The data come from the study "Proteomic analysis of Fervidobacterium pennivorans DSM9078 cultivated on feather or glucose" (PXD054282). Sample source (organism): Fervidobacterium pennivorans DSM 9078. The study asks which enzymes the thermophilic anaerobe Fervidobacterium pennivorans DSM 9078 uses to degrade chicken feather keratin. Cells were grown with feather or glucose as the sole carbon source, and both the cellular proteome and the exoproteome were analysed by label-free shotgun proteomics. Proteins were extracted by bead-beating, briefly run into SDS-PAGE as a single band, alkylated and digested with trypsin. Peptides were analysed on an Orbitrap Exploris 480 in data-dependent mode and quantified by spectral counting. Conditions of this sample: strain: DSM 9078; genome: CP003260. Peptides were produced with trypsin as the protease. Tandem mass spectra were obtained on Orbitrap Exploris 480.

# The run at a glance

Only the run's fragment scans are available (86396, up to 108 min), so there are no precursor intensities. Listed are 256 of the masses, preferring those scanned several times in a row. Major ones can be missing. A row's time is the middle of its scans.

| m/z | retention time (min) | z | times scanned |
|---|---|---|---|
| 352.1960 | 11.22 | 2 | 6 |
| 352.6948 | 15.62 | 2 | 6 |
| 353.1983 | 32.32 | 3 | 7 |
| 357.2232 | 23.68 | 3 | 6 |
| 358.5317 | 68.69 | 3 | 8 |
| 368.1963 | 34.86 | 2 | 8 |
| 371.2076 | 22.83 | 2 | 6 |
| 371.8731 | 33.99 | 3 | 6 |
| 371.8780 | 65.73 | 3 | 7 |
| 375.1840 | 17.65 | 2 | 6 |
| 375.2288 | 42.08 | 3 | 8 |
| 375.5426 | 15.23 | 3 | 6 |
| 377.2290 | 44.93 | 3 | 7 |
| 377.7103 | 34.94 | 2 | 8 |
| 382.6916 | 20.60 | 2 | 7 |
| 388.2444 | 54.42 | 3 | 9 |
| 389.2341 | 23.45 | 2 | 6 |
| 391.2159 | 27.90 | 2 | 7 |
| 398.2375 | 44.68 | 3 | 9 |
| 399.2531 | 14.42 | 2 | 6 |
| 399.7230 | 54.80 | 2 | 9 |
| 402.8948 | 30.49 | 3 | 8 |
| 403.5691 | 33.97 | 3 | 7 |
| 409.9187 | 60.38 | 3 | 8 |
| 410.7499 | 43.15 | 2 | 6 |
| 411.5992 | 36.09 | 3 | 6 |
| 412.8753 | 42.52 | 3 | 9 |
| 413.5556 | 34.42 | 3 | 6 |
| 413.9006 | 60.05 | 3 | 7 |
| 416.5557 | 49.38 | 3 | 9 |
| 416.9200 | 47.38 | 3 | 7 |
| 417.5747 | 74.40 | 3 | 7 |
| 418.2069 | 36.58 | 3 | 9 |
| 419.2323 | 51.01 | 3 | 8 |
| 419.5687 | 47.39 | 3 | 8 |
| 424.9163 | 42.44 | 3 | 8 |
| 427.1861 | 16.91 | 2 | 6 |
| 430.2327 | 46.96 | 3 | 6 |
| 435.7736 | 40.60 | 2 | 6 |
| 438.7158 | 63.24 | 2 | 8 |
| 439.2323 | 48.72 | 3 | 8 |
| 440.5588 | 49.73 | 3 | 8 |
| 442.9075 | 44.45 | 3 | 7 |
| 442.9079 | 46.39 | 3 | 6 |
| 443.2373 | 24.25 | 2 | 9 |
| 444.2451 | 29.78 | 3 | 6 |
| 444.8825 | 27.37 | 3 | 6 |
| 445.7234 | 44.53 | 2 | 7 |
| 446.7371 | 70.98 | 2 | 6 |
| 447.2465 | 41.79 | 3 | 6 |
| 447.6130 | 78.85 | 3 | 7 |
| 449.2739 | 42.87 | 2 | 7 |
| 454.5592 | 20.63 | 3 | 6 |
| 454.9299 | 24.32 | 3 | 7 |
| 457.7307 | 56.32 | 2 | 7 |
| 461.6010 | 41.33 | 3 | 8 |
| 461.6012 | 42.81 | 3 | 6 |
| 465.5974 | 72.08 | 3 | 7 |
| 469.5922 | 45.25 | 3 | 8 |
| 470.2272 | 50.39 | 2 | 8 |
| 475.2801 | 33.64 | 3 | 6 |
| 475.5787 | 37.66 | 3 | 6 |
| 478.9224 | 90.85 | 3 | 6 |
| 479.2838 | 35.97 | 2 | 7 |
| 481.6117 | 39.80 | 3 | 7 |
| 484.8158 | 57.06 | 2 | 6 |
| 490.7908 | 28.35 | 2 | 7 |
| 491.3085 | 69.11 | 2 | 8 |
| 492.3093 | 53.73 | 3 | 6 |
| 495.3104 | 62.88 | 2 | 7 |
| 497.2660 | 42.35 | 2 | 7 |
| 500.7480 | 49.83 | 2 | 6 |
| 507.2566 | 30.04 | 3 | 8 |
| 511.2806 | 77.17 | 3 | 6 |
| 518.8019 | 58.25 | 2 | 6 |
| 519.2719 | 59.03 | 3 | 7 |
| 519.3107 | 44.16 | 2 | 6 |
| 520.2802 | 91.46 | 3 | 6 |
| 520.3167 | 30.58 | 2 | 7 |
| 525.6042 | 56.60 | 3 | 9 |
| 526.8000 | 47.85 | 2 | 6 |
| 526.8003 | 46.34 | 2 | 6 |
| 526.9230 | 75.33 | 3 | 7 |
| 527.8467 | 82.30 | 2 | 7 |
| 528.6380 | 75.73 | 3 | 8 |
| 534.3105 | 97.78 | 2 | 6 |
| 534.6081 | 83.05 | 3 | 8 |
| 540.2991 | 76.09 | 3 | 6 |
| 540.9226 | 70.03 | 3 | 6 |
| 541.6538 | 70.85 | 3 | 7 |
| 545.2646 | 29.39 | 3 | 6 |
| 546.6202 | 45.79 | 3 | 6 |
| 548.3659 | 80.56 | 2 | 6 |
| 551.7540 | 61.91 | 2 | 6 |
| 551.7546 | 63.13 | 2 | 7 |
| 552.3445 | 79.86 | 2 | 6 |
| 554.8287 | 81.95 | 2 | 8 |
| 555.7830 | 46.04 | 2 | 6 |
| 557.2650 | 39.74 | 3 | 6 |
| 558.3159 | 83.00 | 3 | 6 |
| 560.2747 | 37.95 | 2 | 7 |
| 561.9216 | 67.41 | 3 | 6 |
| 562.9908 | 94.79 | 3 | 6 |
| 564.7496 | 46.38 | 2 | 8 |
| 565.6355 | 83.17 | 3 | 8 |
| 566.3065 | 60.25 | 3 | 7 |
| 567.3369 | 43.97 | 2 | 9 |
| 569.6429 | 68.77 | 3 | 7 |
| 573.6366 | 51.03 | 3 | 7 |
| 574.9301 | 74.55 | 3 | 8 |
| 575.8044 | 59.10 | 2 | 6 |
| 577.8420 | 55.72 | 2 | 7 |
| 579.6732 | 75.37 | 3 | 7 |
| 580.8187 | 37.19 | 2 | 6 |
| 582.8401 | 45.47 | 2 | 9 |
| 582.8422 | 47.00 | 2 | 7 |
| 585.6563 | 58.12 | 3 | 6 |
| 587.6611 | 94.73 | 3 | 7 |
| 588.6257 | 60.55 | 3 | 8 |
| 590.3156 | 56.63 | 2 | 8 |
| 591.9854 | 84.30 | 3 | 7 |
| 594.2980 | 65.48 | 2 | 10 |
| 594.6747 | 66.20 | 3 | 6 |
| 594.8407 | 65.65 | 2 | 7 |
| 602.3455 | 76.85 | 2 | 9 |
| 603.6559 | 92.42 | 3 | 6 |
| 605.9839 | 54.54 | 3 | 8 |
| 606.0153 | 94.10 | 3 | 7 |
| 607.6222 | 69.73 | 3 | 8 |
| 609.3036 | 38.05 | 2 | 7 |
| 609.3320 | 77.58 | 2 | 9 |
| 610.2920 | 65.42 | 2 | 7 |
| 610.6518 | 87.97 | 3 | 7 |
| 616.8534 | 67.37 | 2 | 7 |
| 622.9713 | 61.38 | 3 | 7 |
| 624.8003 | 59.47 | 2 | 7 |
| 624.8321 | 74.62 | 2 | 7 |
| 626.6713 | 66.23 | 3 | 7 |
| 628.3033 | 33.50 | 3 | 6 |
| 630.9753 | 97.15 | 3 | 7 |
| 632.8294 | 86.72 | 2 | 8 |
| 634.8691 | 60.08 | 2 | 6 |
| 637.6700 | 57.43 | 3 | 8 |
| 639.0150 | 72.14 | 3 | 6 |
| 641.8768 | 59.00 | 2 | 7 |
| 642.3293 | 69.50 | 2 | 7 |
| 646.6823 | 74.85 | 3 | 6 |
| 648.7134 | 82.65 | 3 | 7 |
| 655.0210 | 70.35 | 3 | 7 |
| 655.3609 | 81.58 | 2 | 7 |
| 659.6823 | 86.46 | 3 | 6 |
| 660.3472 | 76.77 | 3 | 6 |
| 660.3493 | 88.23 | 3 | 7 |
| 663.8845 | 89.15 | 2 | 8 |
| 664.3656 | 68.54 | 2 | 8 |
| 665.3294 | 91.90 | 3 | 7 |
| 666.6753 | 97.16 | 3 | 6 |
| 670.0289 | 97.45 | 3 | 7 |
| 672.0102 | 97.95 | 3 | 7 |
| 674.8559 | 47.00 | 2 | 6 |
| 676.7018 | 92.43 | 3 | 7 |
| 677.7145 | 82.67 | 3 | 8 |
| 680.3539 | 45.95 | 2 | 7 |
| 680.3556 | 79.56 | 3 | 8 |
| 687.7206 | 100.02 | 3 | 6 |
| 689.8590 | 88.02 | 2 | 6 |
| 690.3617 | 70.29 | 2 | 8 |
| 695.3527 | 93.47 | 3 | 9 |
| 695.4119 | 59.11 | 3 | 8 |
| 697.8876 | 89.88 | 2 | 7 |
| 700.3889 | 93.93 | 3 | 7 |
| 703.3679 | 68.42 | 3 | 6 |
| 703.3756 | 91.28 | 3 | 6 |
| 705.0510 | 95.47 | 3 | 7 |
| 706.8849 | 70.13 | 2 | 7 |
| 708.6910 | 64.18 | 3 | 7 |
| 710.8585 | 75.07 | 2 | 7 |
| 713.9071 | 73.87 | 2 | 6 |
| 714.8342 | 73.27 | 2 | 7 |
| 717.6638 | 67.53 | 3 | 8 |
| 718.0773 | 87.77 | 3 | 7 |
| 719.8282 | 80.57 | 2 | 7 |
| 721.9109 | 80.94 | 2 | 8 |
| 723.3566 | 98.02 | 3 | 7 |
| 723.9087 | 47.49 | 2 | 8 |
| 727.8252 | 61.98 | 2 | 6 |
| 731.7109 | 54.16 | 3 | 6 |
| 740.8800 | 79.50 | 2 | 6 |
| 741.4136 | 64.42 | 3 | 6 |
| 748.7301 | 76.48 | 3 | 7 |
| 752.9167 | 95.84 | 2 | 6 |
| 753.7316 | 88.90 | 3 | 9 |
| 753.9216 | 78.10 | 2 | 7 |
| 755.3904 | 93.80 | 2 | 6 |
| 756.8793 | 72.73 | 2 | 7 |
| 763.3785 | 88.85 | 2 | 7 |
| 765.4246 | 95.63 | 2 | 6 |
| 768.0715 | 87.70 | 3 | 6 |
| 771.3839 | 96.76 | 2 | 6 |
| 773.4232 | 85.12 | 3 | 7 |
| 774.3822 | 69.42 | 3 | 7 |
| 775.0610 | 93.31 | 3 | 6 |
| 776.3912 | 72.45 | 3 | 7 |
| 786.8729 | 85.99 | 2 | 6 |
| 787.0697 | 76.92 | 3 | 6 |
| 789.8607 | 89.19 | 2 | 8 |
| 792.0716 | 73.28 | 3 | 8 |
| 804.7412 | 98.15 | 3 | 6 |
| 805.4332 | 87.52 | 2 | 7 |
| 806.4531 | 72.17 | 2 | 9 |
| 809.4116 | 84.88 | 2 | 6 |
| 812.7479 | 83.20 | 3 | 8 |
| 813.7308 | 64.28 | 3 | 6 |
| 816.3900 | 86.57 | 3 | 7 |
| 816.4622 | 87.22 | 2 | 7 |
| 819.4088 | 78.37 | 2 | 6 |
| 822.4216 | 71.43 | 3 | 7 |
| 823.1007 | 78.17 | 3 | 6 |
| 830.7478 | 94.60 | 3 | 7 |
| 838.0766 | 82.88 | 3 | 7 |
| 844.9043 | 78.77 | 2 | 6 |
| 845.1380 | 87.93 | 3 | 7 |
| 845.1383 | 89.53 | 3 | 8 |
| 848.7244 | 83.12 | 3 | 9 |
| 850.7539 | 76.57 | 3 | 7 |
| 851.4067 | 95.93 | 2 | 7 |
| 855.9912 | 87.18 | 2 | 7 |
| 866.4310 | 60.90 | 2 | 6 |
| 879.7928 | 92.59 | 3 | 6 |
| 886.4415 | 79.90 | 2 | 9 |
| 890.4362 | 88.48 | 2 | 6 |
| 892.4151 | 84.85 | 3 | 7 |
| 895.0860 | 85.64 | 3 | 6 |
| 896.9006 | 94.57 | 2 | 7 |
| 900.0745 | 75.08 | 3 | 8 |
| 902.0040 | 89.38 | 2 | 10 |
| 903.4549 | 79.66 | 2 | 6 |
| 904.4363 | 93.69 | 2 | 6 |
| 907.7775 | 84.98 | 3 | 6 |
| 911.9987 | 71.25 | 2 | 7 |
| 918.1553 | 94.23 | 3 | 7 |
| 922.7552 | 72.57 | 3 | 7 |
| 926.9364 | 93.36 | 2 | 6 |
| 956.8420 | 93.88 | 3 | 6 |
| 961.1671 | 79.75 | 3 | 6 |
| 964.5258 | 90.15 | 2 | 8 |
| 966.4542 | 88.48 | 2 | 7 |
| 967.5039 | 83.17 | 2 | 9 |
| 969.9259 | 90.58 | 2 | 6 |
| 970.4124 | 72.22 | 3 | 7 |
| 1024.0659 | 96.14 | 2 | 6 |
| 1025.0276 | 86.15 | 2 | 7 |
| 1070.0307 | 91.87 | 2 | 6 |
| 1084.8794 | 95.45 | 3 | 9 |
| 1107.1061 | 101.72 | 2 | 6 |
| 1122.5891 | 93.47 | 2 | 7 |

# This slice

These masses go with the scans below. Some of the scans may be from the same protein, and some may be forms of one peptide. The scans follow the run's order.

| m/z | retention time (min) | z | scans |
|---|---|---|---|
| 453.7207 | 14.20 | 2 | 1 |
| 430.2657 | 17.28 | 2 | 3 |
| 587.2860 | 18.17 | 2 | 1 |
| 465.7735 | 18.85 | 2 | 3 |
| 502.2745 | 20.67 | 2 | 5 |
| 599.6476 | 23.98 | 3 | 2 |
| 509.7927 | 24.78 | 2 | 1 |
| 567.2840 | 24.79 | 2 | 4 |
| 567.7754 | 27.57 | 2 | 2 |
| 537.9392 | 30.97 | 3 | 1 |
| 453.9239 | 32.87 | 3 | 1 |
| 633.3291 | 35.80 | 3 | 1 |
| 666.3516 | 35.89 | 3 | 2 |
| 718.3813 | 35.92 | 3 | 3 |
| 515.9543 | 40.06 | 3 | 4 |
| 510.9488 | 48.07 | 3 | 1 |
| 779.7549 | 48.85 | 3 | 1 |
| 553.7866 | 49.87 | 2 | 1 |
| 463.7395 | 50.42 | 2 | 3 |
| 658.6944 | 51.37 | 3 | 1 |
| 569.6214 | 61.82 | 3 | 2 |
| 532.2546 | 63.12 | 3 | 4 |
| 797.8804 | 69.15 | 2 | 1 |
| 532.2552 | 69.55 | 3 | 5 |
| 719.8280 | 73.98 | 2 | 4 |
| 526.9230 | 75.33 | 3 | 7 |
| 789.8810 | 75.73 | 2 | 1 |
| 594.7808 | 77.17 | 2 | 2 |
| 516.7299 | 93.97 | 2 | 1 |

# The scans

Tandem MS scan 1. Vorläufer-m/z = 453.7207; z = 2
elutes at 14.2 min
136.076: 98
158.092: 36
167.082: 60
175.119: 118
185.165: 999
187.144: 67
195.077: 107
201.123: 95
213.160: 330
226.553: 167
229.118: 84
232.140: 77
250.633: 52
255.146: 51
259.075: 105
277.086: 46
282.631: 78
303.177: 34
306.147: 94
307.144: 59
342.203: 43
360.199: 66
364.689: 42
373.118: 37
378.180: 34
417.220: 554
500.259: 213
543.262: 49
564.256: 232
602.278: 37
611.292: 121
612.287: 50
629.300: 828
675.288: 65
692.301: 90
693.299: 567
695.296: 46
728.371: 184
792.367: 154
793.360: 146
What each peak is: 307.14 y2 +C(cam)K | 378.18 y3 +A | 692.30 y6 +ANE | 793.36 y7 +T | 675.29 y6-NH3 | 187.14 a2
First choice: ITANEAC(cam)K (likely, 70%)
From: Glutamate dehydrogenase (Ferpe_1357, H9UD41), if the peptide is right

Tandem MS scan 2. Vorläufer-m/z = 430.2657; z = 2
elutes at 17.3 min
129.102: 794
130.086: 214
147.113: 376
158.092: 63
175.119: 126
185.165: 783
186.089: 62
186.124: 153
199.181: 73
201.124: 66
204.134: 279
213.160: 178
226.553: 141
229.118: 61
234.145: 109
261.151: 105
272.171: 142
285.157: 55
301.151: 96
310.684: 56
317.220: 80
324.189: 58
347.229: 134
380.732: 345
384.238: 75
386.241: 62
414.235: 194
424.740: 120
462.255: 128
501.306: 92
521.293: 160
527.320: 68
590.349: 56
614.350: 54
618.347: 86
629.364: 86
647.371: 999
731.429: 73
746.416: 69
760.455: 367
What each peak is: 147.11 y1 +K | 234.15 y2 +S | 347.23 y3 +I | 462.26 y4 +D | 590.35 y5 +K | 647.37 y6 +G | 324.19 y6^2 | 760.46 y7 +L | 380.73 y7^2 | 213.16 b2 +VL | 129.10 y1-H2O | 130.09 y1-NH3 | 629.36 y6-H2O | 185.17 a2 | 186.12 int. GK | 201.12 int. IS | 229.12 int. DI | 301.15 int. GKD | 414.24 int. LGKD
First choice: VLGKDISK (confident, 99%)
From: Glutamate dehydrogenase (Ferpe_1357, H9UD41)

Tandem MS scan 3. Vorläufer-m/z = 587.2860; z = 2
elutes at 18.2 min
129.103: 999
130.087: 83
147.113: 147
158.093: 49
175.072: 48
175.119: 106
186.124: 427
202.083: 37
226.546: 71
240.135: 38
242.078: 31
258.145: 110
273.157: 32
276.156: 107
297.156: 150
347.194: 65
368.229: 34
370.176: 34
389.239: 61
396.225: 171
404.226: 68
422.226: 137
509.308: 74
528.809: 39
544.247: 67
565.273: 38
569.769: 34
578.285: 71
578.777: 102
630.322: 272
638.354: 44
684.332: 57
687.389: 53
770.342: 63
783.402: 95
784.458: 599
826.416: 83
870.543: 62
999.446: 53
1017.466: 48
What each peak is: 175.12 y1 +R | 404.23 y4 +ATG | 630.32 y6 +PE | 422.23 y8^2 +GR | 202.08 b3 +GGS | 544.25 b6 +EGR | 770.34 b8 +PE | 999.45 b11 +ATG | 158.09 y1-NH3 | 826.42 y8-NH3 | 578.29 precursor-H2O^2 | 578.78 precursor-NH3^2
First choice: GGSEGRPEATGR (likely, 70%)
From: Glutamate dehydrogenase (Ferpe_1357, H9UD41), if the peptide is right

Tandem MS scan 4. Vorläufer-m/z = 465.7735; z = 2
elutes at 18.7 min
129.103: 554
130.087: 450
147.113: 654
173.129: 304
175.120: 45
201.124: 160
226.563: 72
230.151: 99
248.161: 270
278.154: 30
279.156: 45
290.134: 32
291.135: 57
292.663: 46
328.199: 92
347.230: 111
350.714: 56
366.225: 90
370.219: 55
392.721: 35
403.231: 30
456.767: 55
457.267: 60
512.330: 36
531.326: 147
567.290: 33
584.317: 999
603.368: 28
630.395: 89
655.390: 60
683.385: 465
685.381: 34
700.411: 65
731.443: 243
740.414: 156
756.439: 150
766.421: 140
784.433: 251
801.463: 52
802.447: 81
What each peak is: 147.11 y1 +K | 248.16 y2 +T | 347.23 y3 +V | 370.22 b4 | 584.32 b6 +VD | 292.66 b6^2 | 683.39 b7 +V | 784.43 b8 +T | 392.72 b8^2 | 129.10 y1-H2O | 130.09 y1-NH3 | 230.15 y2-H2O | 567.29 b6-NH3 | 766.42 b8-H2O | 655.39 a7 | 756.44 a8 | 456.77 precursor-H2O^2 | 173.13 int. VT-CO | 201.12 int. VT | 457.27 precursor-H2O^2 iso1
First choice: GGVRVDVTK (probable, 95%)
From: Glutamate dehydrogenase (Ferpe_1357, H9UD41)

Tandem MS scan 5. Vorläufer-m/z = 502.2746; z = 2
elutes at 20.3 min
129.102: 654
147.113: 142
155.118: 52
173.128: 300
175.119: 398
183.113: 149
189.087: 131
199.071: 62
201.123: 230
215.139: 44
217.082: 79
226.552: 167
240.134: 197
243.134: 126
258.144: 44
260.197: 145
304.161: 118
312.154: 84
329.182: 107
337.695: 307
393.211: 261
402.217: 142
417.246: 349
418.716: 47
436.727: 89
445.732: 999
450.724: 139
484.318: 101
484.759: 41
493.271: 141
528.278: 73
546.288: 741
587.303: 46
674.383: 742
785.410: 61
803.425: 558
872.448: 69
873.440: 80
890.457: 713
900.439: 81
What each peak is: 175.12 y1 +R | 304.16 y2 +E | 417.25 y3 +L | 546.29 y4 +E | 674.38 y5 +K | 337.70 y5^2 | 803.43 y6 +E | 402.22 y6^2 | 890.46 y7 +S | 445.73 y7^2 | 201.12 b2 +LS | 587.30 b5 +EKE | 528.28 y4-H2O | 329.18 y5-NH3^2 | 785.41 y6-H2O | 393.21 y6-H2O^2 | 872.45 y7-H2O | 436.73 y7-H2O^2 | 183.11 b2-H2O | 312.15 b3-H2O | 173.13 a2 | 493.27 precursor-H2O^2 | 189.09 int. SE-CO | 199.07 int. SE-H2O | 215.14 int. EL-CO | 217.08 int. SE | 240.13 int. EK-H2O | 243.13 int. EL | 258.14 int. EK
First choice: LSEKELER (confident, 99%)
From: Glutamate dehydrogenase (Ferpe_1357, H9UD41)

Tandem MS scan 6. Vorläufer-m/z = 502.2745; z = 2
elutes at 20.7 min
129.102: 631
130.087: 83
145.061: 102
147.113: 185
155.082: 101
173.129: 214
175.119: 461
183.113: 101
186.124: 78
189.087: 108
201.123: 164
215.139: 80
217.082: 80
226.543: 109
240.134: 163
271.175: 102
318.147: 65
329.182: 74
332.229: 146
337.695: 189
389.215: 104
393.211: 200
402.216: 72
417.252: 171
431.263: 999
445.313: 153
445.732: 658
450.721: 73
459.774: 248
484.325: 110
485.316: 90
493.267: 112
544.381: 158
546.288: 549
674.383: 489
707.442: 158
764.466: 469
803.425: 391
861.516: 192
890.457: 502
Same precursor as scan 5 and at about the same time. The peaks in common include scan 5's y1, y4, y5, y5^2, y6, y6^2, y7 and y7^2.
What each peak is: 175.12 y1 +R | 546.29 y4 +ELE | 674.38 y5 +K | 337.70 y5^2 | 803.43 y6 +E | 402.22 y6^2 | 890.46 y7 +S | 445.73 y7^2 | 201.12 b2 +LS | 329.18 y5-NH3^2 | 393.21 y6-H2O^2 | 183.11 b2-H2O | 173.13 a2 | 493.27 precursor-H2O^2 | 189.09 int. SE-CO | 217.08 int. SE
First choice: LSEKELER (confident, 99%)
From: Glutamate dehydrogenase (Ferpe_1357, H9UD41)

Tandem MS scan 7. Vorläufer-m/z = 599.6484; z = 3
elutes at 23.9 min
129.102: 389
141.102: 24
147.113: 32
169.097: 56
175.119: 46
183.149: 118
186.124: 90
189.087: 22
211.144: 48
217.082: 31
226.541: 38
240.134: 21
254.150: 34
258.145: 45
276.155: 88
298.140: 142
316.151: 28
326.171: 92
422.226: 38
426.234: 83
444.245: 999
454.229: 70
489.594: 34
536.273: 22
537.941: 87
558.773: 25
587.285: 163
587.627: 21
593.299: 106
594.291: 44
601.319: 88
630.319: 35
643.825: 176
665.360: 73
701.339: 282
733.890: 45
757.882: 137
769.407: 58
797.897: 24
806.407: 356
What each peak is: 175.12 y1 +R | 630.32 y6 | 422.23 y8^2 +GR | 558.77 y11^2 +GSE | 587.29 y12^2 +G | 643.83 y13^2 +L | 701.34 y14^2 +D | 757.88 y15^2 +L | 806.41 y16^2 +P | 537.94 y16^3 | 186.12 b2 +GK | 797.90 y16-NH3^2 | 169.10 b2-NH3 | 298.14 int. PEA | 326.17 int. PLD
First choice: GKPLDLGGSEGRPEATGR (confident, 99%)
From: Glutamate dehydrogenase (Ferpe_1357, H9UD41)

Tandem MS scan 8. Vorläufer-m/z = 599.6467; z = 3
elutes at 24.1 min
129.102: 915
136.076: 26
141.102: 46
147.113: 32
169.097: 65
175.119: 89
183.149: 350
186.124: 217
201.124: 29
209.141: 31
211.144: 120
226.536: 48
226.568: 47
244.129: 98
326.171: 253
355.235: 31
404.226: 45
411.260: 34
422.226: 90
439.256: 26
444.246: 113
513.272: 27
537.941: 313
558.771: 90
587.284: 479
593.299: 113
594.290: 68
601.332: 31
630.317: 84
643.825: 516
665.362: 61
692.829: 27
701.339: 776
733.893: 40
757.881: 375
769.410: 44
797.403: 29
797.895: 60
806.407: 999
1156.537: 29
Same precursor as scan 7 and at about the same time. Shared peaks include that scan's y8^2, y11^2, y12^2, y13^2, y14^2, y15^2, y16^2 and y16^3.
What each peak is: 175.12 y1 +R | 404.23 y4 +ATG | 630.32 y6 +PE | 422.23 y8^2 +GR | 558.77 y11^2 +GSE | 587.28 y12^2 +G | 643.83 y13^2 +L | 701.34 y14^2 +D | 757.88 y15^2 +L | 806.41 y16^2 +P | 537.94 y16^3 | 186.12 b2 +GK | 1156.54 y12-NH3 | 692.83 y14-NH3^2 | 797.40 y16-H2O^2 | 797.90 y16-NH3^2 | 169.10 b2-NH3 | 183.15 int. PL-CO | 211.14 int. PL | 326.17 int. PLD | 439.26 int. PLDL
First choice: GKPLDLGGSEGRPEATGR (confident, 99%)
From: Glutamate dehydrogenase (Ferpe_1357, H9UD41)

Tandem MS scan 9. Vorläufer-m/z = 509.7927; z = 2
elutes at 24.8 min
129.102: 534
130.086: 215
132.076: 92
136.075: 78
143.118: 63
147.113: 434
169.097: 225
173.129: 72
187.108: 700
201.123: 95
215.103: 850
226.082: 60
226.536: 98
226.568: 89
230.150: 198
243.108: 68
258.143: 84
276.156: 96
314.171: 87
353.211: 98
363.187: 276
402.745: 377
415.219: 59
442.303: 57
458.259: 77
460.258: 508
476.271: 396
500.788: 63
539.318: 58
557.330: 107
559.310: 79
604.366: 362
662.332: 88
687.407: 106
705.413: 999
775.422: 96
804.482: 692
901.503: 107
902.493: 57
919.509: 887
What each peak is: 147.11 y1 +K | 276.16 y2 +E | 363.19 y3 +S | 476.27 y4 +L | 604.37 y5 +K | 705.41 y6 +T | 353.21 y6^2 | 804.48 y7 +V | 402.75 y7^2 | 919.51 y8 +D | 460.26 y8^2 | 215.10 b2 +VD | 314.17 b3 +V | 415.22 b4 +T | 129.10 y1-H2O | 130.09 y1-NH3 | 258.14 y2-H2O | 458.26 y4-H2O | 687.41 y6-H2O | 901.50 y8-H2O | 187.11 a2 | 500.79 precursor-H2O^2 | 173.13 int. VT-CO | 201.12 int. VT | 230.15 int. TK | 442.30 int. VTKL
First choice: VDVTKLSEK (confident, 99%)
From: Glutamate dehydrogenase (Ferpe_1357, H9UD41)

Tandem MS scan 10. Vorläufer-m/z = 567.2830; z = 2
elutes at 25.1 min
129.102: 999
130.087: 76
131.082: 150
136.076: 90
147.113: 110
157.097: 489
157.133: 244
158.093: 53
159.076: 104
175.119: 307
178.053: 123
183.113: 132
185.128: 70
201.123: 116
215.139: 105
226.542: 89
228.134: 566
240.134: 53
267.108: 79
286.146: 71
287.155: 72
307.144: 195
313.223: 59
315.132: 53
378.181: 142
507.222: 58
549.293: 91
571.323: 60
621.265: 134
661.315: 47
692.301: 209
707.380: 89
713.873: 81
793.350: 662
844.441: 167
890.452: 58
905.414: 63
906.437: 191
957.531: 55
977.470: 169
What each peak is: 147.11 y1 +K | 307.14 y2 +C(cam) | 378.18 y3 +A | 507.22 y4 +E | 621.27 y5 +N | 692.30 y6 +A | 793.35 y7 +T | 906.44 y8 +I | 977.47 y9 +A | 157.10 b2 +GV | 228.13 b3 +A | 130.09 y1-NH3 | 129.10 a2 | 157.13 int. AI-CO | 185.13 int. AI | 215.14 int. IT | 315.13 int. ANE
First choice: GVAITANEAC(cam)K (confident, 99%)
From: Glutamate dehydrogenase (Ferpe_1357, H9UD41)

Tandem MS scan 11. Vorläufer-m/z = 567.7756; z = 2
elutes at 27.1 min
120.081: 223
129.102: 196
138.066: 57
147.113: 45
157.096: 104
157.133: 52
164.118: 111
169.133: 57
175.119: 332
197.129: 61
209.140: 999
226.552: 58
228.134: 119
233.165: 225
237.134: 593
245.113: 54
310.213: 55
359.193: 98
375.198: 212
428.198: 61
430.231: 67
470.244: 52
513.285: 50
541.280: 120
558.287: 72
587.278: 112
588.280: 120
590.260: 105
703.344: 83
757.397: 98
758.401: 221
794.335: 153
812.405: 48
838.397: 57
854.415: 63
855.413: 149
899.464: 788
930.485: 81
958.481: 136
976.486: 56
Relative to scan 10, the neutral mass is about 0.99 Da heavier. Shared peaks include scan 10's b2, b3 and y1. Moved by the same mass: scan 10's y7 to 794.34.
What each peak is: 147.11 y1 +K | 794.34 y7 | 157.10 b2 +GV | 228.13 b3 +A | 129.10 a2
First choice: GVAITAN(deam)EAC(cam)K (possible, 55%)
From: Glutamate dehydrogenase (Ferpe_1357, H9UD41), if the peptide is right

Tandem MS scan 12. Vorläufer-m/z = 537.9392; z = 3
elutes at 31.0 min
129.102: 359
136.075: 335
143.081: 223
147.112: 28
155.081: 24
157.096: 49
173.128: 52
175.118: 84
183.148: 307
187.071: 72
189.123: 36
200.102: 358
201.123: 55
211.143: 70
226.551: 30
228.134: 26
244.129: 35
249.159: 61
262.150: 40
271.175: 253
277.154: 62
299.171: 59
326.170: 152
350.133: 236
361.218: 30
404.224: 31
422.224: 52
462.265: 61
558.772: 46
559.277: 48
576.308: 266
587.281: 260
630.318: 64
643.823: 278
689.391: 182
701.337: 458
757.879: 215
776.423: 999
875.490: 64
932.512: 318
Compared with scan 8, this peptide measures about 185.12 Da lighter. Shared peaks include scan 8's y4, y6, y8^2, y11^2, y12^2, y13^2, y14^2 and y15^2.
What each peak is: 175.12 y1 +R | 404.22 y4 +ATG | 630.32 y6 +PE | 422.22 y8^2 +GR | 558.77 y11^2 +GSE | 587.28 y12^2 +G | 643.82 y13^2 +L | 701.34 y14^2 +D | 757.88 y15^2 +L | 211.14 b2 +PL | 326.17 b3 +D | 183.15 a2 | 228.13 int. LGG | 559.28 y11^2 iso1
First choice: PLDLGGSEGRPEATGR (confident, 99%)
From: Glutamate dehydrogenase (Ferpe_1357, H9UD41)

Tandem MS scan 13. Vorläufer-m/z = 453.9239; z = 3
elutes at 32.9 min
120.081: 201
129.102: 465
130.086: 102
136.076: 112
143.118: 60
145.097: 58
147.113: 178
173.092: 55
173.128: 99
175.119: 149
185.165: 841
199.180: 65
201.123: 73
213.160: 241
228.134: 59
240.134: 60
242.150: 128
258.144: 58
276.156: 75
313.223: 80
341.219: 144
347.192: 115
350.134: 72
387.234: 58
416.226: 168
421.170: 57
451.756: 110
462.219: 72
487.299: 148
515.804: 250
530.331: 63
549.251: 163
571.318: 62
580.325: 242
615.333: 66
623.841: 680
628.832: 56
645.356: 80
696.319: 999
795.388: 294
Compared with scan 5, this peptide measures about 356.22 Da heavier. Shared peaks include scan 5's b2 and y1. Shifted by that mass, divided by the ion's charge: that scan's y5^2 to 515.80 (y8^2 here), y6^2 to 580.33 (y9^2 here), y7^2 to 623.84 (y10^2 here).
What each peak is: 175.12 y1 +R | 387.23 y6^2 | 451.76 y7^2 +E | 515.80 y8^2 +K | 580.33 y9^2 +E | 623.84 y10^2 +S | 416.23 y10^3 | 201.12 b2 +LS | 571.32 y9-H2O^2 | 615.33 y10-NH3^2 | 173.13 a2
First choice: LSEKELERLSR (confident, 98%)
From: Glutamate dehydrogenase (Ferpe_1357, H9UD41)
Probable co-eluting peptide: IVFSDAEK/2 at m/z 454.74, with 147.11 y1 | 213.16 b2 | 276.16 y2 | 347.19 y3 | 462.22 y4 | 549.25 y5 | 696.32 y6 | 795.39 y7

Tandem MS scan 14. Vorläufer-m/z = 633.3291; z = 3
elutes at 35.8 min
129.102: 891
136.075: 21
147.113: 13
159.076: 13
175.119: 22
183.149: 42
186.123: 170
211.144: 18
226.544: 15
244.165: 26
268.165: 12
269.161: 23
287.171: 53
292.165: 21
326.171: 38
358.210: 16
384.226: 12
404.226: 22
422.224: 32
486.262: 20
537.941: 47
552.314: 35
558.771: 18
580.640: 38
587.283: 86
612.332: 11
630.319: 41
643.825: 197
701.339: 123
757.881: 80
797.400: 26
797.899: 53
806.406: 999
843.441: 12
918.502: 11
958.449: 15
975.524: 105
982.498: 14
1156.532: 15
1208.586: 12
Compared with scan 7, the neutral mass is about 101.04 Da heavier. The peaks in common include that scan's y8^2, y11^2, y12^2, y13^2, y14^2, y15^2, y16^2 and y16^3. Shifted by that mass: scan 7's b2 to 287.17 (b3 here).
What each peak is: 175.12 y1 +R | 404.23 y4 +ATG | 630.32 y6 +PE | 843.44 y8 +GR | 422.22 y8^2 | 558.77 y11^2 +GSE | 587.28 y12^2 +G | 643.83 y13^2 +L | 701.34 y14^2 +D | 757.88 y15^2 +L | 806.41 y16^2 +P | 537.94 y16^3 | 580.64 y17^3 +K | 159.08 b2 +TG | 287.17 b3 +K | 384.23 b4 +P | 612.33 b6 +LD | 1156.53 y12-NH3 | 797.40 y16-H2O^2 | 797.90 y16-NH3^2 | 269.16 b3-H2O | 183.15 int. PL-CO | 186.12 int. GK | 211.14 int. PL | 326.17 int. PLD
First choice: TGKPLDLGGSEGRPEATGR (confident, 99%)
From: Glutamate dehydrogenase (Ferpe_1357, H9UD41)

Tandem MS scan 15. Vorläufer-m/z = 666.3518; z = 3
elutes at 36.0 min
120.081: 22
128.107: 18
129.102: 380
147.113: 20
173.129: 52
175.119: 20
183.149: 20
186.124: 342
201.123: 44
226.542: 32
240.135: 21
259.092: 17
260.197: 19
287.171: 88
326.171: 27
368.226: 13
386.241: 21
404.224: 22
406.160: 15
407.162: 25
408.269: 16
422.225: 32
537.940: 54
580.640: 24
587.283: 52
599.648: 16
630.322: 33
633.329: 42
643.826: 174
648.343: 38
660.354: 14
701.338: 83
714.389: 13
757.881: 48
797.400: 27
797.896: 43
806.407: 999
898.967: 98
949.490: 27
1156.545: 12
Relative to scan 14, this peptide measures about 99.07 Da heavier. The peaks in common include that scan's y6, y8^2, y12^2, y13^2, y14^2, y15^2, y16^2 and y17^3. Moved by the same mass: that scan's b3 to 386.24 (b4 here).
What each peak is: 175.12 y1 +R | 404.22 y4 +ATG | 630.32 y6 +PE | 422.23 y8^2 +GR | 587.28 y12^2 | 643.83 y13^2 +L | 701.34 y14^2 +D | 757.88 y15^2 +L | 806.41 y16^2 +P | 580.64 y17^3 +K | 898.97 y18^2 +G | 599.65 y18^3 | 949.49 y19^2 +T | 633.33 y19^3 | 201.12 b2 +VT | 386.24 b4 +GK | 797.90 y16-NH3^2 | 240.14 b3-H2O | 368.23 b4-H2O | 173.13 a2 | 660.35 precursor-H2O^3 | 186.12 int. GK | 287.17 int. TGK | 326.17 int. PLD
First choice: VTGKPLDLGGSEGRPEATGR (confident, 99%)
From: Glutamate dehydrogenase (Ferpe_1357, H9UD41)

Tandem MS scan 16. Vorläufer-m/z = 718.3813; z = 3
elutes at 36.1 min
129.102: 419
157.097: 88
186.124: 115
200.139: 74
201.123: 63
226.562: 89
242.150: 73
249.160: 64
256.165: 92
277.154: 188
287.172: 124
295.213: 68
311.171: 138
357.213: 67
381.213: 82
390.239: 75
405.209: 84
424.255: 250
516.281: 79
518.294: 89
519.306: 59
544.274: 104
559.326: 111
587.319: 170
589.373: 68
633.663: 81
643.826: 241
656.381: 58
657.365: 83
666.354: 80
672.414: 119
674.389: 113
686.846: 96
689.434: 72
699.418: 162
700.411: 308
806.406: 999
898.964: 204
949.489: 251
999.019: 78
Against scan 15, this peptide measures about 156.09 Da heavier. The peaks in common include scan 15's y13^2, y16^2, y18^2 and y19^2. Moved by the same mass: scan 15's b2 to 357.21 (b4 here).
What each peak is: 643.83 y13^2 | 806.41 y16^2 +PLD | 898.96 y18^2 +GK | 949.49 y19^2 +T | 999.02 y20^2 +V | 666.35 y20^3 | 157.10 b2 +GV | 256.17 b3 +V | 357.21 b4 +T | 519.31 b11^2 | 129.10 a2 | 186.12 int. GK | 201.12 int. VT | 287.17 int. TGK
First choice: GVVTGKPLDLGGSEGRPEATGR (probable, 90%)
From: Glutamate dehydrogenase (Ferpe_1357, H9UD41)

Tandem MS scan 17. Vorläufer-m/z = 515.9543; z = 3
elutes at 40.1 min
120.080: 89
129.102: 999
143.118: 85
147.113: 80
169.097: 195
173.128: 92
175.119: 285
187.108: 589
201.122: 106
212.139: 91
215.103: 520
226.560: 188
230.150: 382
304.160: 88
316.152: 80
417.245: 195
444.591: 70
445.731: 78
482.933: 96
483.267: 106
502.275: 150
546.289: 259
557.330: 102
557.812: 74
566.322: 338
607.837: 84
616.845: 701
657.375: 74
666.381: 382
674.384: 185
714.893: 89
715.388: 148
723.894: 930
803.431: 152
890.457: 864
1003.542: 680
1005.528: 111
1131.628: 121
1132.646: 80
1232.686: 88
Relative to scan 9, the neutral mass is about 527.27 Da heavier. Recurring here: scan 9's b2. Moved by the same mass: that scan's y1 to 674.38 (y5 here), y2 to 803.43 (y6 here), y3 to 890.46 (y7 here), y4 to 1003.54 (y8 here), y5 to 1131.63 (y9 here).
What each peak is: 175.12 y1 +R | 304.16 y2 +E | 417.25 y3 +L | 546.29 y4 +E | 674.38 y5 +K | 803.43 y6 +E | 890.46 y7 +S | 445.73 y7^2 | 1003.54 y8 +L | 502.28 y8^2 | 1131.63 y9 +K | 566.32 y9^2 | 1232.69 y10 +T | 616.85 y10^2 | 666.38 y11^2 +V | 444.59 y11^3 | 723.89 y12^2 +D | 482.93 y12^3 | 215.10 b2 +VD | 557.81 y9-NH3^2 | 607.84 y10-H2O^2 | 657.38 y11-H2O^2 | 714.89 y12-H2O^2 | 715.39 y12-NH3^2 | 187.11 a2 | 173.13 int. VT-CO | 201.12 int. VT | 212.14 int. TK-H2O | 230.15 int. TK | 316.15 int. DVT | 483.27 y12^3 iso1
First choice: VDVTKLSEKELER (confident, 99%)
From: Glutamate dehydrogenase (Ferpe_1357, H9UD41)

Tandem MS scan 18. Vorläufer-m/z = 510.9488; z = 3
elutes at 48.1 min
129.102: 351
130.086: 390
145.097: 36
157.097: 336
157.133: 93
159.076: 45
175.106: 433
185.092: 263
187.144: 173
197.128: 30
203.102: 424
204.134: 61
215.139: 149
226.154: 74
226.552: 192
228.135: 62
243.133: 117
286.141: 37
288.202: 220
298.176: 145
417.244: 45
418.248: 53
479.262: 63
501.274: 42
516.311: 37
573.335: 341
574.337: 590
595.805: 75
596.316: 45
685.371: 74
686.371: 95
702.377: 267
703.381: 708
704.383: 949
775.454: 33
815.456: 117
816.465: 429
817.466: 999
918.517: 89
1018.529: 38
Relative to scan 10, the neutral mass is about 397.27 Da heavier. Shared peaks include that scan's b2 and b3. Moved by the same mass: that scan's y3 to 775.45 (y7 here), y5 to 1018.53 (y9 here).
What each peak is: 204.13 y2 +GK | 775.45 y7 | 1018.53 y9 +NE | 595.81 y11^2 +TA | 157.10 b2 +GV | 228.14 b3 +A | 130.09 y1-NH3 | 129.10 a2
First choice: GVAITANEAC(cam)KVLGK (probable, 90%)
From: Glutamate dehydrogenase (Ferpe_1357, H9UD41)

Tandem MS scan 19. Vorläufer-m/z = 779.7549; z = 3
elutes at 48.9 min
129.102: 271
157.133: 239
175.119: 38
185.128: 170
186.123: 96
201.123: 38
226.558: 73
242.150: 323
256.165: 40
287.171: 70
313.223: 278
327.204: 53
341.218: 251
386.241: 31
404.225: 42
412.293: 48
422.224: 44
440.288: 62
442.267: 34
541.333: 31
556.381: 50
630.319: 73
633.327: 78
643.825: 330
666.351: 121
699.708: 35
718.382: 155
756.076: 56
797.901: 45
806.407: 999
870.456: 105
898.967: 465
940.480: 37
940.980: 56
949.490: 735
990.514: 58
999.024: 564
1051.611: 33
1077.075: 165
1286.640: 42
Compared with scan 16, the neutral mass is about 184.12 Da heavier. Shared peaks include scan 16's y13^2, y16^2, y18^2, y19^2 and y20^2. Shifted by that mass: that scan's b2 to 341.22 (b4 here), b3 to 440.29 (b5 here), b4 to 541.33 (b6 here).
What each peak is: 175.12 y1 +R | 404.23 y4 +ATG | 630.32 y6 +PE | 422.22 y8^2 +GR | 1286.64 y13 | 643.83 y13^2 | 806.41 y16^2 +PLD | 870.46 y17^2 +K | 898.97 y18^2 +G | 949.49 y19^2 +T | 999.02 y20^2 +V | 1077.08 y22^2 +GV | 718.38 y22^3 | 756.08 y23^3 +L | 185.13 b2 +AL | 242.15 b3 +G | 341.22 b4 +V | 440.29 b5 +V | 541.33 b6 +T | 1051.61 b11 | 797.90 y16-NH3^2 | 940.48 y19-H2O^2 | 940.98 y19-NH3^2 | 990.51 y20-NH3^2 | 157.13 a2 | 313.22 a4 | 412.29 a5 | 186.12 int. GK | 201.12 int. VT | 256.17 int. GVV | 287.17 int. TGK | 386.24 int. VTGK
First choice: ALGVVTGKPLDLGGSEGRPEATGR (confident, 99%)
From: Glutamate dehydrogenase (Ferpe_1357, H9UD41)

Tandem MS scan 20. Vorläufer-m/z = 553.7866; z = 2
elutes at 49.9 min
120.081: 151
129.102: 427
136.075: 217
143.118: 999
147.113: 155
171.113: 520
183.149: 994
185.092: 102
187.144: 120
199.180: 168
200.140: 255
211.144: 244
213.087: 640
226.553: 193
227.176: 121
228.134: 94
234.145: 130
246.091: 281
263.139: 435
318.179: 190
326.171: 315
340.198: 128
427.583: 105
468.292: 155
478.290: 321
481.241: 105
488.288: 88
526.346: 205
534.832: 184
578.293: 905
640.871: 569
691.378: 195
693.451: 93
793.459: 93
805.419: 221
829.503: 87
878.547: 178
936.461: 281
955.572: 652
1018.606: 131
What each peak is: 147.11 y1 +K | 318.18 y4 +GGG | 481.24 y5 +Y | 578.29 y6 +P | 691.38 y7 +L | 805.42 y8 +N | 936.46 y9 +M | 171.11 b2 +AV | 129.10 y1-H2O | 143.12 a2 | 136.08 immonium Y
First choice: AVMNLPYGGGK (confident, 99%)
From: Glutamate dehydrogenase (Ferpe_1357, H9UD41)

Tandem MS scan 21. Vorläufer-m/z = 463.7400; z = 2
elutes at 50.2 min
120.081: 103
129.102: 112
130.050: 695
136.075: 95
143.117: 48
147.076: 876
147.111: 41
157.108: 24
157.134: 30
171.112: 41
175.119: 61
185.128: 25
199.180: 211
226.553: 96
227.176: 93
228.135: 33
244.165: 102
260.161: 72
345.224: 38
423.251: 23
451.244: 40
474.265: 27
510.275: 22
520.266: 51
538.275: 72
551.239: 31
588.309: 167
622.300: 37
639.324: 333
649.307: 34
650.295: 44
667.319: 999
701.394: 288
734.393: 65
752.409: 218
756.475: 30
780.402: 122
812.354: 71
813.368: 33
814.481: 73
What each peak is: 147.08 y1 +Q | 260.16 y2 +I | 451.24 b3 +RFF | 538.28 b4 +S | 667.32 b5 +E | 780.40 b6 +I | 130.05 y1-NH3 | 520.27 b4-H2O | 649.31 b5-H2O | 650.30 b5-NH3 | 423.25 a3 | 639.32 a5 | 752.41 a6 | 120.08 immonium F
First choice: RFFSEIQ (probable, 95%)
From: Glutamate dehydrogenase (Ferpe_1357, H9UD41)

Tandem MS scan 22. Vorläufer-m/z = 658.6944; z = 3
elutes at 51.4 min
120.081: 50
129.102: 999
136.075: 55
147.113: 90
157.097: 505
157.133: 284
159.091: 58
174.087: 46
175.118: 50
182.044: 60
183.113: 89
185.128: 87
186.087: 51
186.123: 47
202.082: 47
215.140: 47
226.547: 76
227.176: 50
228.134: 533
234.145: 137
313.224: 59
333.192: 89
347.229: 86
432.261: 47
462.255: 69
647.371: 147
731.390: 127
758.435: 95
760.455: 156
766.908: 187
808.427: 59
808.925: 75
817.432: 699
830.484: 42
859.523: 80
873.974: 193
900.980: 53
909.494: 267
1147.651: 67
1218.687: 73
Against scan 18, the neutral mass is about 443.24 Da heavier. Shared peaks include scan 18's b2 and b3. Shifted by that mass, divided by the ion's charge: that scan's y2 to 647.37 (y6 here), y7 to 1218.69 (y11 here), y11^2 to 817.43 (y15^2 here).
What each peak is: 147.11 y1 +K | 234.15 y2 +S | 347.23 y3 +I | 462.26 y4 +D | 647.37 y6 +GK | 760.46 y7 +L | 859.52 y8 +V | 1147.65 y10 +C(cam)K | 1218.69 y11 +A | 731.39 y13^2 +NE | 766.91 y14^2 +A | 817.43 y15^2 +T | 873.97 y16^2 +I | 909.49 y17^2 +A | 157.10 b2 +GV | 228.13 b3 +A | 808.43 y15-H2O^2 | 808.93 y15-NH3^2 | 900.98 y17-NH3^2 | 129.10 a2 | 157.13 int. AI-CO | 185.13 int. AI | 186.09 int. AN | 186.12 int. GK | 215.14 int. IT
First choice: GVAITANEAC(cam)KVLGKDISK (confident, 99%)
From: Glutamate dehydrogenase (Ferpe_1357, H9UD41)

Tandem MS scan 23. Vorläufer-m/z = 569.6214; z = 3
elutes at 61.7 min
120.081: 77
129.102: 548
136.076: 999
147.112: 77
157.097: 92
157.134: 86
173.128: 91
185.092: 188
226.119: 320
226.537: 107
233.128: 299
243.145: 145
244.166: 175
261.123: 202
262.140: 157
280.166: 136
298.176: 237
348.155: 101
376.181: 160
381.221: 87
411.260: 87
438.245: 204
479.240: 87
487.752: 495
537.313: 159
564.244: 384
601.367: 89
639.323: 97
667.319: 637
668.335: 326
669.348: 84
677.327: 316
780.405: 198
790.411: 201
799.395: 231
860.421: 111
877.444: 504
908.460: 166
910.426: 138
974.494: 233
What each peak is: 147.11 y1 +K | 381.22 y3 +PH | 438.25 y4 +G | 537.31 y5 +V | 799.40 y7 +MM | 667.32 b5 | 780.41 b6 +I | 908.46 b7 +Q | 129.10 y1-H2O | 910.43 y8-NH3 | 639.32 a5 | 120.08 immonium F
First choice: RFFSEIQMMVGPHK (confident, 99%)
From: Glutamate dehydrogenase (Ferpe_1357, H9UD41)

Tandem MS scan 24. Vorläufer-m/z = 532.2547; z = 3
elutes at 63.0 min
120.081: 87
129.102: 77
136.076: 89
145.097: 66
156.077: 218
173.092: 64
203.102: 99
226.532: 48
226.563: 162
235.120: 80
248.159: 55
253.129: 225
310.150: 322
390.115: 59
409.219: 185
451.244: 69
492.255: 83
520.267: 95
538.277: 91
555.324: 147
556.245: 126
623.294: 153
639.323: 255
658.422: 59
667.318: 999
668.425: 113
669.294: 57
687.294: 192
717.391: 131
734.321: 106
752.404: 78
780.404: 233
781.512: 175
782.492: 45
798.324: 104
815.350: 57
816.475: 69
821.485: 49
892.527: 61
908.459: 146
Compared with scan 23, the neutral mass is about 112.10 Da lighter. The peaks in common include that scan's b5, b6 and b7. Moved by the same mass: that scan's y7 to 687.29 (y6 here).
What each peak is: 156.08 y1 +H | 253.13 y2 +P | 310.15 y3 +G | 409.22 y4 +V | 687.29 y6 +MM(ox) | 815.35 y7 +Q | 451.24 b3 +RFF | 538.28 b4 +S | 667.32 b5 +E | 780.40 b6 +I | 908.46 b7 +Q | 235.12 y2-H2O | 492.26 y5-CH4SO | 623.29 y6-CH4SO | 798.32 y7-NH3 | 520.27 b4-H2O | 639.32 a5 | 752.40 a6 | 120.08 immonium F
First choice: RFFSEIQMM(ox)VGPH (probable, 85%); RFFSEIQM(ox)MVGPH (unlikely, 15%)
From: Glutamate dehydrogenase (Ferpe_1357, H9UD41)

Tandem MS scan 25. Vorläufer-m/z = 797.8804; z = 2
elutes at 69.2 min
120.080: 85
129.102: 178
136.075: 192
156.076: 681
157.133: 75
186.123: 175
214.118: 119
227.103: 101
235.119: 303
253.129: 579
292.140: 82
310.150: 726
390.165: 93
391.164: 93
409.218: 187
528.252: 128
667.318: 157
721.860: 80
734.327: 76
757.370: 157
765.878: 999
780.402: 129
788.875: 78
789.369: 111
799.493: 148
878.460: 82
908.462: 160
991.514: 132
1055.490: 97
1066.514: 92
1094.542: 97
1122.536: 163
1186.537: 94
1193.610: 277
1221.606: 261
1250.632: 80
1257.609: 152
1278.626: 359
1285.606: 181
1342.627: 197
The same neutral mass as scan 24, at another charge, but 6 min later. A modification may sit on another residue here, which would move the fragments between the two sites. The peaks in common include that scan's b5, b6, b7, y1, y2, y3 and y4.
What each peak is: 156.08 y1 +H | 253.13 y2 +P | 310.15 y3 +G | 409.22 y4 +V | 667.32 b5 | 780.40 b6 +I | 908.46 b7 +Q | 1055.49 b8 +M(ox) | 528.25 b8^2 | 1186.54 b9 +M | 1285.61 b10 +V | 1342.63 b11 +G | 235.12 y2-H2O | 292.14 y3-H2O | 1122.54 b9-CH4SO | 1221.61 b10-CH4SO | 1278.63 b11-CH4SO | 1257.61 a10 | 765.88 precursor-CH4SO^2 | 788.88 precursor-H2O^2 | 789.37 precursor-NH3^2 | 120.08 immonium F
First choice: RFFSEIQM(ox)MVGPH (confident, 99%)
From: Glutamate dehydrogenase (Ferpe_1357, H9UD41)

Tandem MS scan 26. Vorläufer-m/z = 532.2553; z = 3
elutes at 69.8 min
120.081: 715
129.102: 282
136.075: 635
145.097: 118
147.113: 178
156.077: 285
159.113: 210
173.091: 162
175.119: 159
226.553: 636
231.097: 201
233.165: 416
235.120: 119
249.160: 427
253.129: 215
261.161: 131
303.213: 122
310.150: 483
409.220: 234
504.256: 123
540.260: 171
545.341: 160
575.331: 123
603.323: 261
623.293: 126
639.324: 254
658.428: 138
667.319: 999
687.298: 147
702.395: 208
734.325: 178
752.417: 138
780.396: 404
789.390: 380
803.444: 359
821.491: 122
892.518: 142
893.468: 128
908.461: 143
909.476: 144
Same precursor as scan 24, but 7 min later. A modification may sit on another residue here, which would move the fragments between the two sites. The peaks in common include that scan's b5, b6, b7, y1, y2, y3, y4 and y6.
What each peak is: 156.08 y1 +H | 253.13 y2 +P | 310.15 y3 +G | 409.22 y4 +V | 540.26 y5 +M | 687.30 y6 +M(ox) | 667.32 b5 | 780.40 b6 +I | 908.46 b7 +Q | 235.12 y2-H2O | 623.29 y6-CH4SO | 639.32 a5 | 120.08 immonium F
First choice: RFFSEIQM(ox)MVGPH (probable, 95%)
From: Glutamate dehydrogenase (Ferpe_1357, H9UD41)

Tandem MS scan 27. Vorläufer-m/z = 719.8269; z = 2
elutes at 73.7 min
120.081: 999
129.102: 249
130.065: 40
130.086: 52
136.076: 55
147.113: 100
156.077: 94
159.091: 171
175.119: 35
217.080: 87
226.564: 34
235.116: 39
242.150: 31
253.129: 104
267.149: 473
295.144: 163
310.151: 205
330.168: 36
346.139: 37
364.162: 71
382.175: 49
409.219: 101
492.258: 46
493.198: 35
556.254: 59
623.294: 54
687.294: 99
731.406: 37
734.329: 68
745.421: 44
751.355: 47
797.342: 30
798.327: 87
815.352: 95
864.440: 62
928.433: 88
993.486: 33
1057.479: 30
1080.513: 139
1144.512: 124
Compared with scan 24, the neutral mass is about 156.10 Da lighter. Shared peaks include scan 24's y1, y2, y3, y4, y6 and y7. Shifted by that mass: scan 24's b3 to 295.14 (b2 here), b4 to 382.18 (b3 here).
What each peak is: 156.08 y1 +H | 253.13 y2 +P | 310.15 y3 +G | 409.22 y4 +V | 556.25 y5 +M(ox) | 687.29 y6 +M | 815.35 y7 +Q | 928.43 y8 +I | 1057.48 y9 +E | 1144.51 y10 +S | 295.14 b2 +FF | 382.18 b3 +S | 492.26 y5-CH4SO | 623.29 y6-CH4SO | 751.36 y7-CH4SO | 798.33 y7-NH3 | 864.44 y8-CH4SO | 993.49 y9-CH4SO | 1080.51 y10-CH4SO | 364.16 b3-H2O | 267.15 a2 | 217.08 int. SE | 242.15 int. IQ | 330.17 int. SEI | 120.08 immonium F
First choice: FFSEIQMM(ox)VGPH (probable, 95%)
From: Glutamate dehydrogenase (Ferpe_1357, H9UD41)

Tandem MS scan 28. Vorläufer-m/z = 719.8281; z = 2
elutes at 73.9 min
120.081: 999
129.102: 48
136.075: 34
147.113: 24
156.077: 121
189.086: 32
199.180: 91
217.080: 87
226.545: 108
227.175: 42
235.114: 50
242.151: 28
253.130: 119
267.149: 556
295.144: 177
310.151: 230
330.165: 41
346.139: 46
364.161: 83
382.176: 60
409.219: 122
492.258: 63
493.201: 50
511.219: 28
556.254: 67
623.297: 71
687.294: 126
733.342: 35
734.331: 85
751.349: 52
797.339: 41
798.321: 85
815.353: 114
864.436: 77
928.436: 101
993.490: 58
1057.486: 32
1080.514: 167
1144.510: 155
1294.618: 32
Same precursor as scan 27 and at about the same time. The peaks in common include scan 27's y3, y4, y5, y6, y7, y8, y9 and y10.
What each peak is: 156.08 y1 +H | 253.13 y2 +P | 310.15 y3 +G | 409.22 y4 +V | 556.25 y5 +M(ox) | 687.29 y6 +M | 815.35 y7 +Q | 928.44 y8 +I | 1057.49 y9 +E | 1144.51 y10 +S | 295.14 b2 +FF | 382.18 b3 +S | 511.22 b4 +E | 492.26 y5-CH4SO | 623.30 y6-CH4SO | 798.32 y7-NH3 | 864.44 y8-CH4SO | 1080.51 y10-CH4SO | 267.15 a2 | 189.09 int. SE-CO | 217.08 int. SE | 242.15 int. IQ | 330.17 int. SEI | 120.08 immonium F
First choice: FFSEIQMM(ox)VGPH (probable, 95%)
From: Glutamate dehydrogenase (Ferpe_1357, H9UD41)

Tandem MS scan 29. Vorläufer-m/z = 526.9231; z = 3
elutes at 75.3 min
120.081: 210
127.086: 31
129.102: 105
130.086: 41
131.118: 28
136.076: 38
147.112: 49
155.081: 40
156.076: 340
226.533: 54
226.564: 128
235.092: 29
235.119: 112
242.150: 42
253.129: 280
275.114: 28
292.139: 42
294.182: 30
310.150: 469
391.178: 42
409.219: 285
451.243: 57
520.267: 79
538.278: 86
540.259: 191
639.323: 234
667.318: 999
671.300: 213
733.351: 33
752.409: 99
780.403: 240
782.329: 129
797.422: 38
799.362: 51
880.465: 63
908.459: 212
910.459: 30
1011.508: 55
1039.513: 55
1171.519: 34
Against scan 24, this peptide measures about 15.99 Da lighter. The peaks in common include scan 24's b4, b5, b6, b7, y1, y2, y3 and y4. Moved by the same mass: scan 24's y6 to 671.30, y7 to 799.36.
What each peak is: 156.08 y1 +H | 253.13 y2 +P | 310.15 y3 +G | 409.22 y4 +V | 540.26 y5 +M | 671.30 y6 +M | 799.36 y7 +Q | 451.24 b3 +RFF | 538.28 b4 +S | 667.32 b5 +E | 780.40 b6 +I | 908.46 b7 +Q | 235.12 y2-H2O | 292.14 y3-H2O | 782.33 y7-NH3 | 520.27 b4-H2O | 639.32 a5 | 752.41 a6 | 880.47 a7 | 127.09 int. GP-CO | 155.08 int. GP | 242.15 int. IQ | 120.08 immonium F
First choice: RFFSEIQMMVGPH (confident, 99%)
From: Glutamate dehydrogenase (Ferpe_1357, H9UD41)

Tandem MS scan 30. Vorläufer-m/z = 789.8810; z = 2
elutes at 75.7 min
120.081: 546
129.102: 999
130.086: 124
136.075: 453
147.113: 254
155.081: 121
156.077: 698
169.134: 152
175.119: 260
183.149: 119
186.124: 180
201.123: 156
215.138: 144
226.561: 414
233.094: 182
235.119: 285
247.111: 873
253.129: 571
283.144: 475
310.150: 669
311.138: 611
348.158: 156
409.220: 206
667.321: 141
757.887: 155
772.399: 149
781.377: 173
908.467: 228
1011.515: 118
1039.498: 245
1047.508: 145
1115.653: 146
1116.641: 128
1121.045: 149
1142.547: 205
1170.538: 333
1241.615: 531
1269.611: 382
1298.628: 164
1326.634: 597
Same neutral mass as scan 29, at another charge and at about the same time. Shared peaks include that scan's b5, b7, y1, y2, y3 and y4.
What each peak is: 156.08 y1 +H | 253.13 y2 +P | 310.15 y3 +G | 409.22 y4 +V | 667.32 b5 | 908.47 b7 +IQ | 1039.50 b8 +M | 1170.54 b9 +M | 1269.61 b10 +V | 1326.63 b11 +G | 235.12 y2-H2O | 1142.55 a9 | 1241.62 a10 | 781.38 precursor-NH3^2 | 120.08 immonium F
First choice: RFFSEIQMMVGPH (confident, 99%)
From: Glutamate dehydrogenase (Ferpe_1357, H9UD41)

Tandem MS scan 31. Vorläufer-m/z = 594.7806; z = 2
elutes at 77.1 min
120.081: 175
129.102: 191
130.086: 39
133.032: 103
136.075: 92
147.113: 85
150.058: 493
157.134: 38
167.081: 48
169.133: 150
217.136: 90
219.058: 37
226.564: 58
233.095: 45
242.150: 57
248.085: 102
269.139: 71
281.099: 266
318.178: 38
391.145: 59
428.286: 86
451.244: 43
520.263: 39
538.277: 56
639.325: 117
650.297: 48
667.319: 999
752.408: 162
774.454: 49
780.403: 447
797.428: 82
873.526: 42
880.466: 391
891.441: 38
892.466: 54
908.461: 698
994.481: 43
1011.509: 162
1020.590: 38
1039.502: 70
Compared with scan 21, the neutral mass is about 262.08 Da heavier. The peaks in common include scan 21's b3, b4, b5 and b6.
What each peak is: 150.06 y1 +M | 281.10 y2 +M | 451.24 b3 +RFF | 538.28 b4 +S | 667.32 b5 +E | 780.40 b6 +I | 908.46 b7 +Q | 1039.50 b8 +M | 391.15 y3-H2O | 650.30 b5-NH3 | 891.44 b7-NH3 | 639.33 a5 | 752.41 a6 | 880.47 a7 | 1011.51 a8 | 242.15 int. IQ | 120.08 immonium F
First choice: RFFSEIQMM (confident, 99%)
From: Glutamate dehydrogenase (Ferpe_1357, H9UD41)

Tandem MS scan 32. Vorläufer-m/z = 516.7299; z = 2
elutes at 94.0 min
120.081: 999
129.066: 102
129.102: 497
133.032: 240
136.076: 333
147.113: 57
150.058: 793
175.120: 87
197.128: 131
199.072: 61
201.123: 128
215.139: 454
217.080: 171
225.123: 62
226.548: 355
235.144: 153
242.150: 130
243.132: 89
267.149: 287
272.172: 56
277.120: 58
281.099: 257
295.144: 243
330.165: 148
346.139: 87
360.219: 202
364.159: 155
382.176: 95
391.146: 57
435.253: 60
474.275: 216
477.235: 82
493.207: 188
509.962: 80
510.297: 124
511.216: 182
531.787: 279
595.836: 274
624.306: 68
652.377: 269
Compared with scan 31, this peptide measures about 156.10 Da lighter. Recurring here: that scan's y1 and y2. Shifted by that mass: scan 31's b3 to 295.14 (b2 here), b4 to 382.18 (b3 here), b5 to 511.22 (b4 here), b6 to 624.31 (b5 here).
What each peak is: 150.06 y1 +M | 281.10 y2 +M | 295.14 b2 +FF | 382.18 b3 +S | 511.22 b4 +E | 624.31 b5 +I | 391.15 y3-H2O | 493.21 b4-H2O | 267.15 a2 | 330.17 int. SEI | 477.24 int. FSEI | 120.08 immonium F
First choice: FFSEIQMM (confident, 99%)
From: Glutamate dehydrogenase (Ferpe_1357, H9UD41)

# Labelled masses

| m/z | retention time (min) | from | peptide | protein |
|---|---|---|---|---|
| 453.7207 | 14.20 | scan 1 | ITANEAC(cam)K (uncertain) | Glutamate dehydrogenase (H9UD41), if the peptide is right |
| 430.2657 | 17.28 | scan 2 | VLGKDISK | Glutamate dehydrogenase (H9UD41) |
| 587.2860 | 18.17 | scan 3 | GGSEGRPEATGR (uncertain) | Glutamate dehydrogenase (H9UD41), if the peptide is right |
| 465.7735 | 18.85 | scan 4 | GGVRVDVTK | Glutamate dehydrogenase (H9UD41) |
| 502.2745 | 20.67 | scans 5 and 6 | LSEKELER | Glutamate dehydrogenase (H9UD41) |
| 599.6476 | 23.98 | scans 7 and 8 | GKPLDLGGSEGRPEATGR | Glutamate dehydrogenase (H9UD41) |
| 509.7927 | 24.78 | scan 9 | VDVTKLSEK | Glutamate dehydrogenase (H9UD41) |
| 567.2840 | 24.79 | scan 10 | GVAITANEAC(cam)K | Glutamate dehydrogenase (H9UD41) |
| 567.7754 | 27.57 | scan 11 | GVAITAN(deam)EAC(cam)K (uncertain) | Glutamate dehydrogenase (H9UD41), if the peptide is right |
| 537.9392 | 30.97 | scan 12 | PLDLGGSEGRPEATGR | Glutamate dehydrogenase (H9UD41) |
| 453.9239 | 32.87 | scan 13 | LSEKELERLSR | Glutamate dehydrogenase (H9UD41) |
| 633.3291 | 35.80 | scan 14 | TGKPLDLGGSEGRPEATGR | Glutamate dehydrogenase (H9UD41) |
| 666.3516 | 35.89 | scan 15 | VTGKPLDLGGSEGRPEATGR | Glutamate dehydrogenase (H9UD41) |
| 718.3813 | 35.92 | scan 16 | GVVTGKPLDLGGSEGRPEATGR | Glutamate dehydrogenase (H9UD41) |
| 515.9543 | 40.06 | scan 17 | VDVTKLSEKELER | Glutamate dehydrogenase (H9UD41) |
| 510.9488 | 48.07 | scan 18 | GVAITANEAC(cam)KVLGK | Glutamate dehydrogenase (H9UD41) |
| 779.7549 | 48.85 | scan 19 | ALGVVTGKPLDLGGSEGRPEATGR | Glutamate dehydrogenase (H9UD41) |
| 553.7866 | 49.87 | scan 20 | AVMNLPYGGGK | Glutamate dehydrogenase (H9UD41) |
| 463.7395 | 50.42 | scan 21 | RFFSEIQ | Glutamate dehydrogenase (H9UD41) |
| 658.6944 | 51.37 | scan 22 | GVAITANEAC(cam)KVLGKDISK | Glutamate dehydrogenase (H9UD41) |
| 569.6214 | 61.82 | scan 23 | RFFSEIQMMVGPHK | Glutamate dehydrogenase (H9UD41) |
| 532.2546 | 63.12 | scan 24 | RFFSEIQMM(ox)VGPH (site uncertain) | Glutamate dehydrogenase (H9UD41) |
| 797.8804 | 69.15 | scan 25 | RFFSEIQM(ox)MVGPH | Glutamate dehydrogenase (H9UD41) |
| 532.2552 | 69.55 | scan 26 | RFFSEIQM(ox)MVGPH | Glutamate dehydrogenase (H9UD41) |
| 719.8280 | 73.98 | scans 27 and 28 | FFSEIQMM(ox)VGPH | Glutamate dehydrogenase (H9UD41) |
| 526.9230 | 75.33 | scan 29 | RFFSEIQMMVGPH | Glutamate dehydrogenase (H9UD41) |
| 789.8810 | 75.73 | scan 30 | RFFSEIQMMVGPH | Glutamate dehydrogenase (H9UD41) |
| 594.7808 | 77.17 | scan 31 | RFFSEIQMM | Glutamate dehydrogenase (H9UD41) |
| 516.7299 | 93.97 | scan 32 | FFSEIQMM | Glutamate dehydrogenase (H9UD41) |

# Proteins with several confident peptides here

- Scans 2, 4, 5, 6, 7, 8, 9, 10, 12, 13, 14, 15, 16, 17, 18, 19, 20, 21, 22, 23, 24, 25, 26, 27, 28, 29, 30, 31 and 32: 22 peptides of Glutamate dehydrogenase (Ferpe_1357, H9UD41). These scans cover residues 104-148 and 177-219 of its 427 residues. Scans 1, 3 and 11 may belong here too.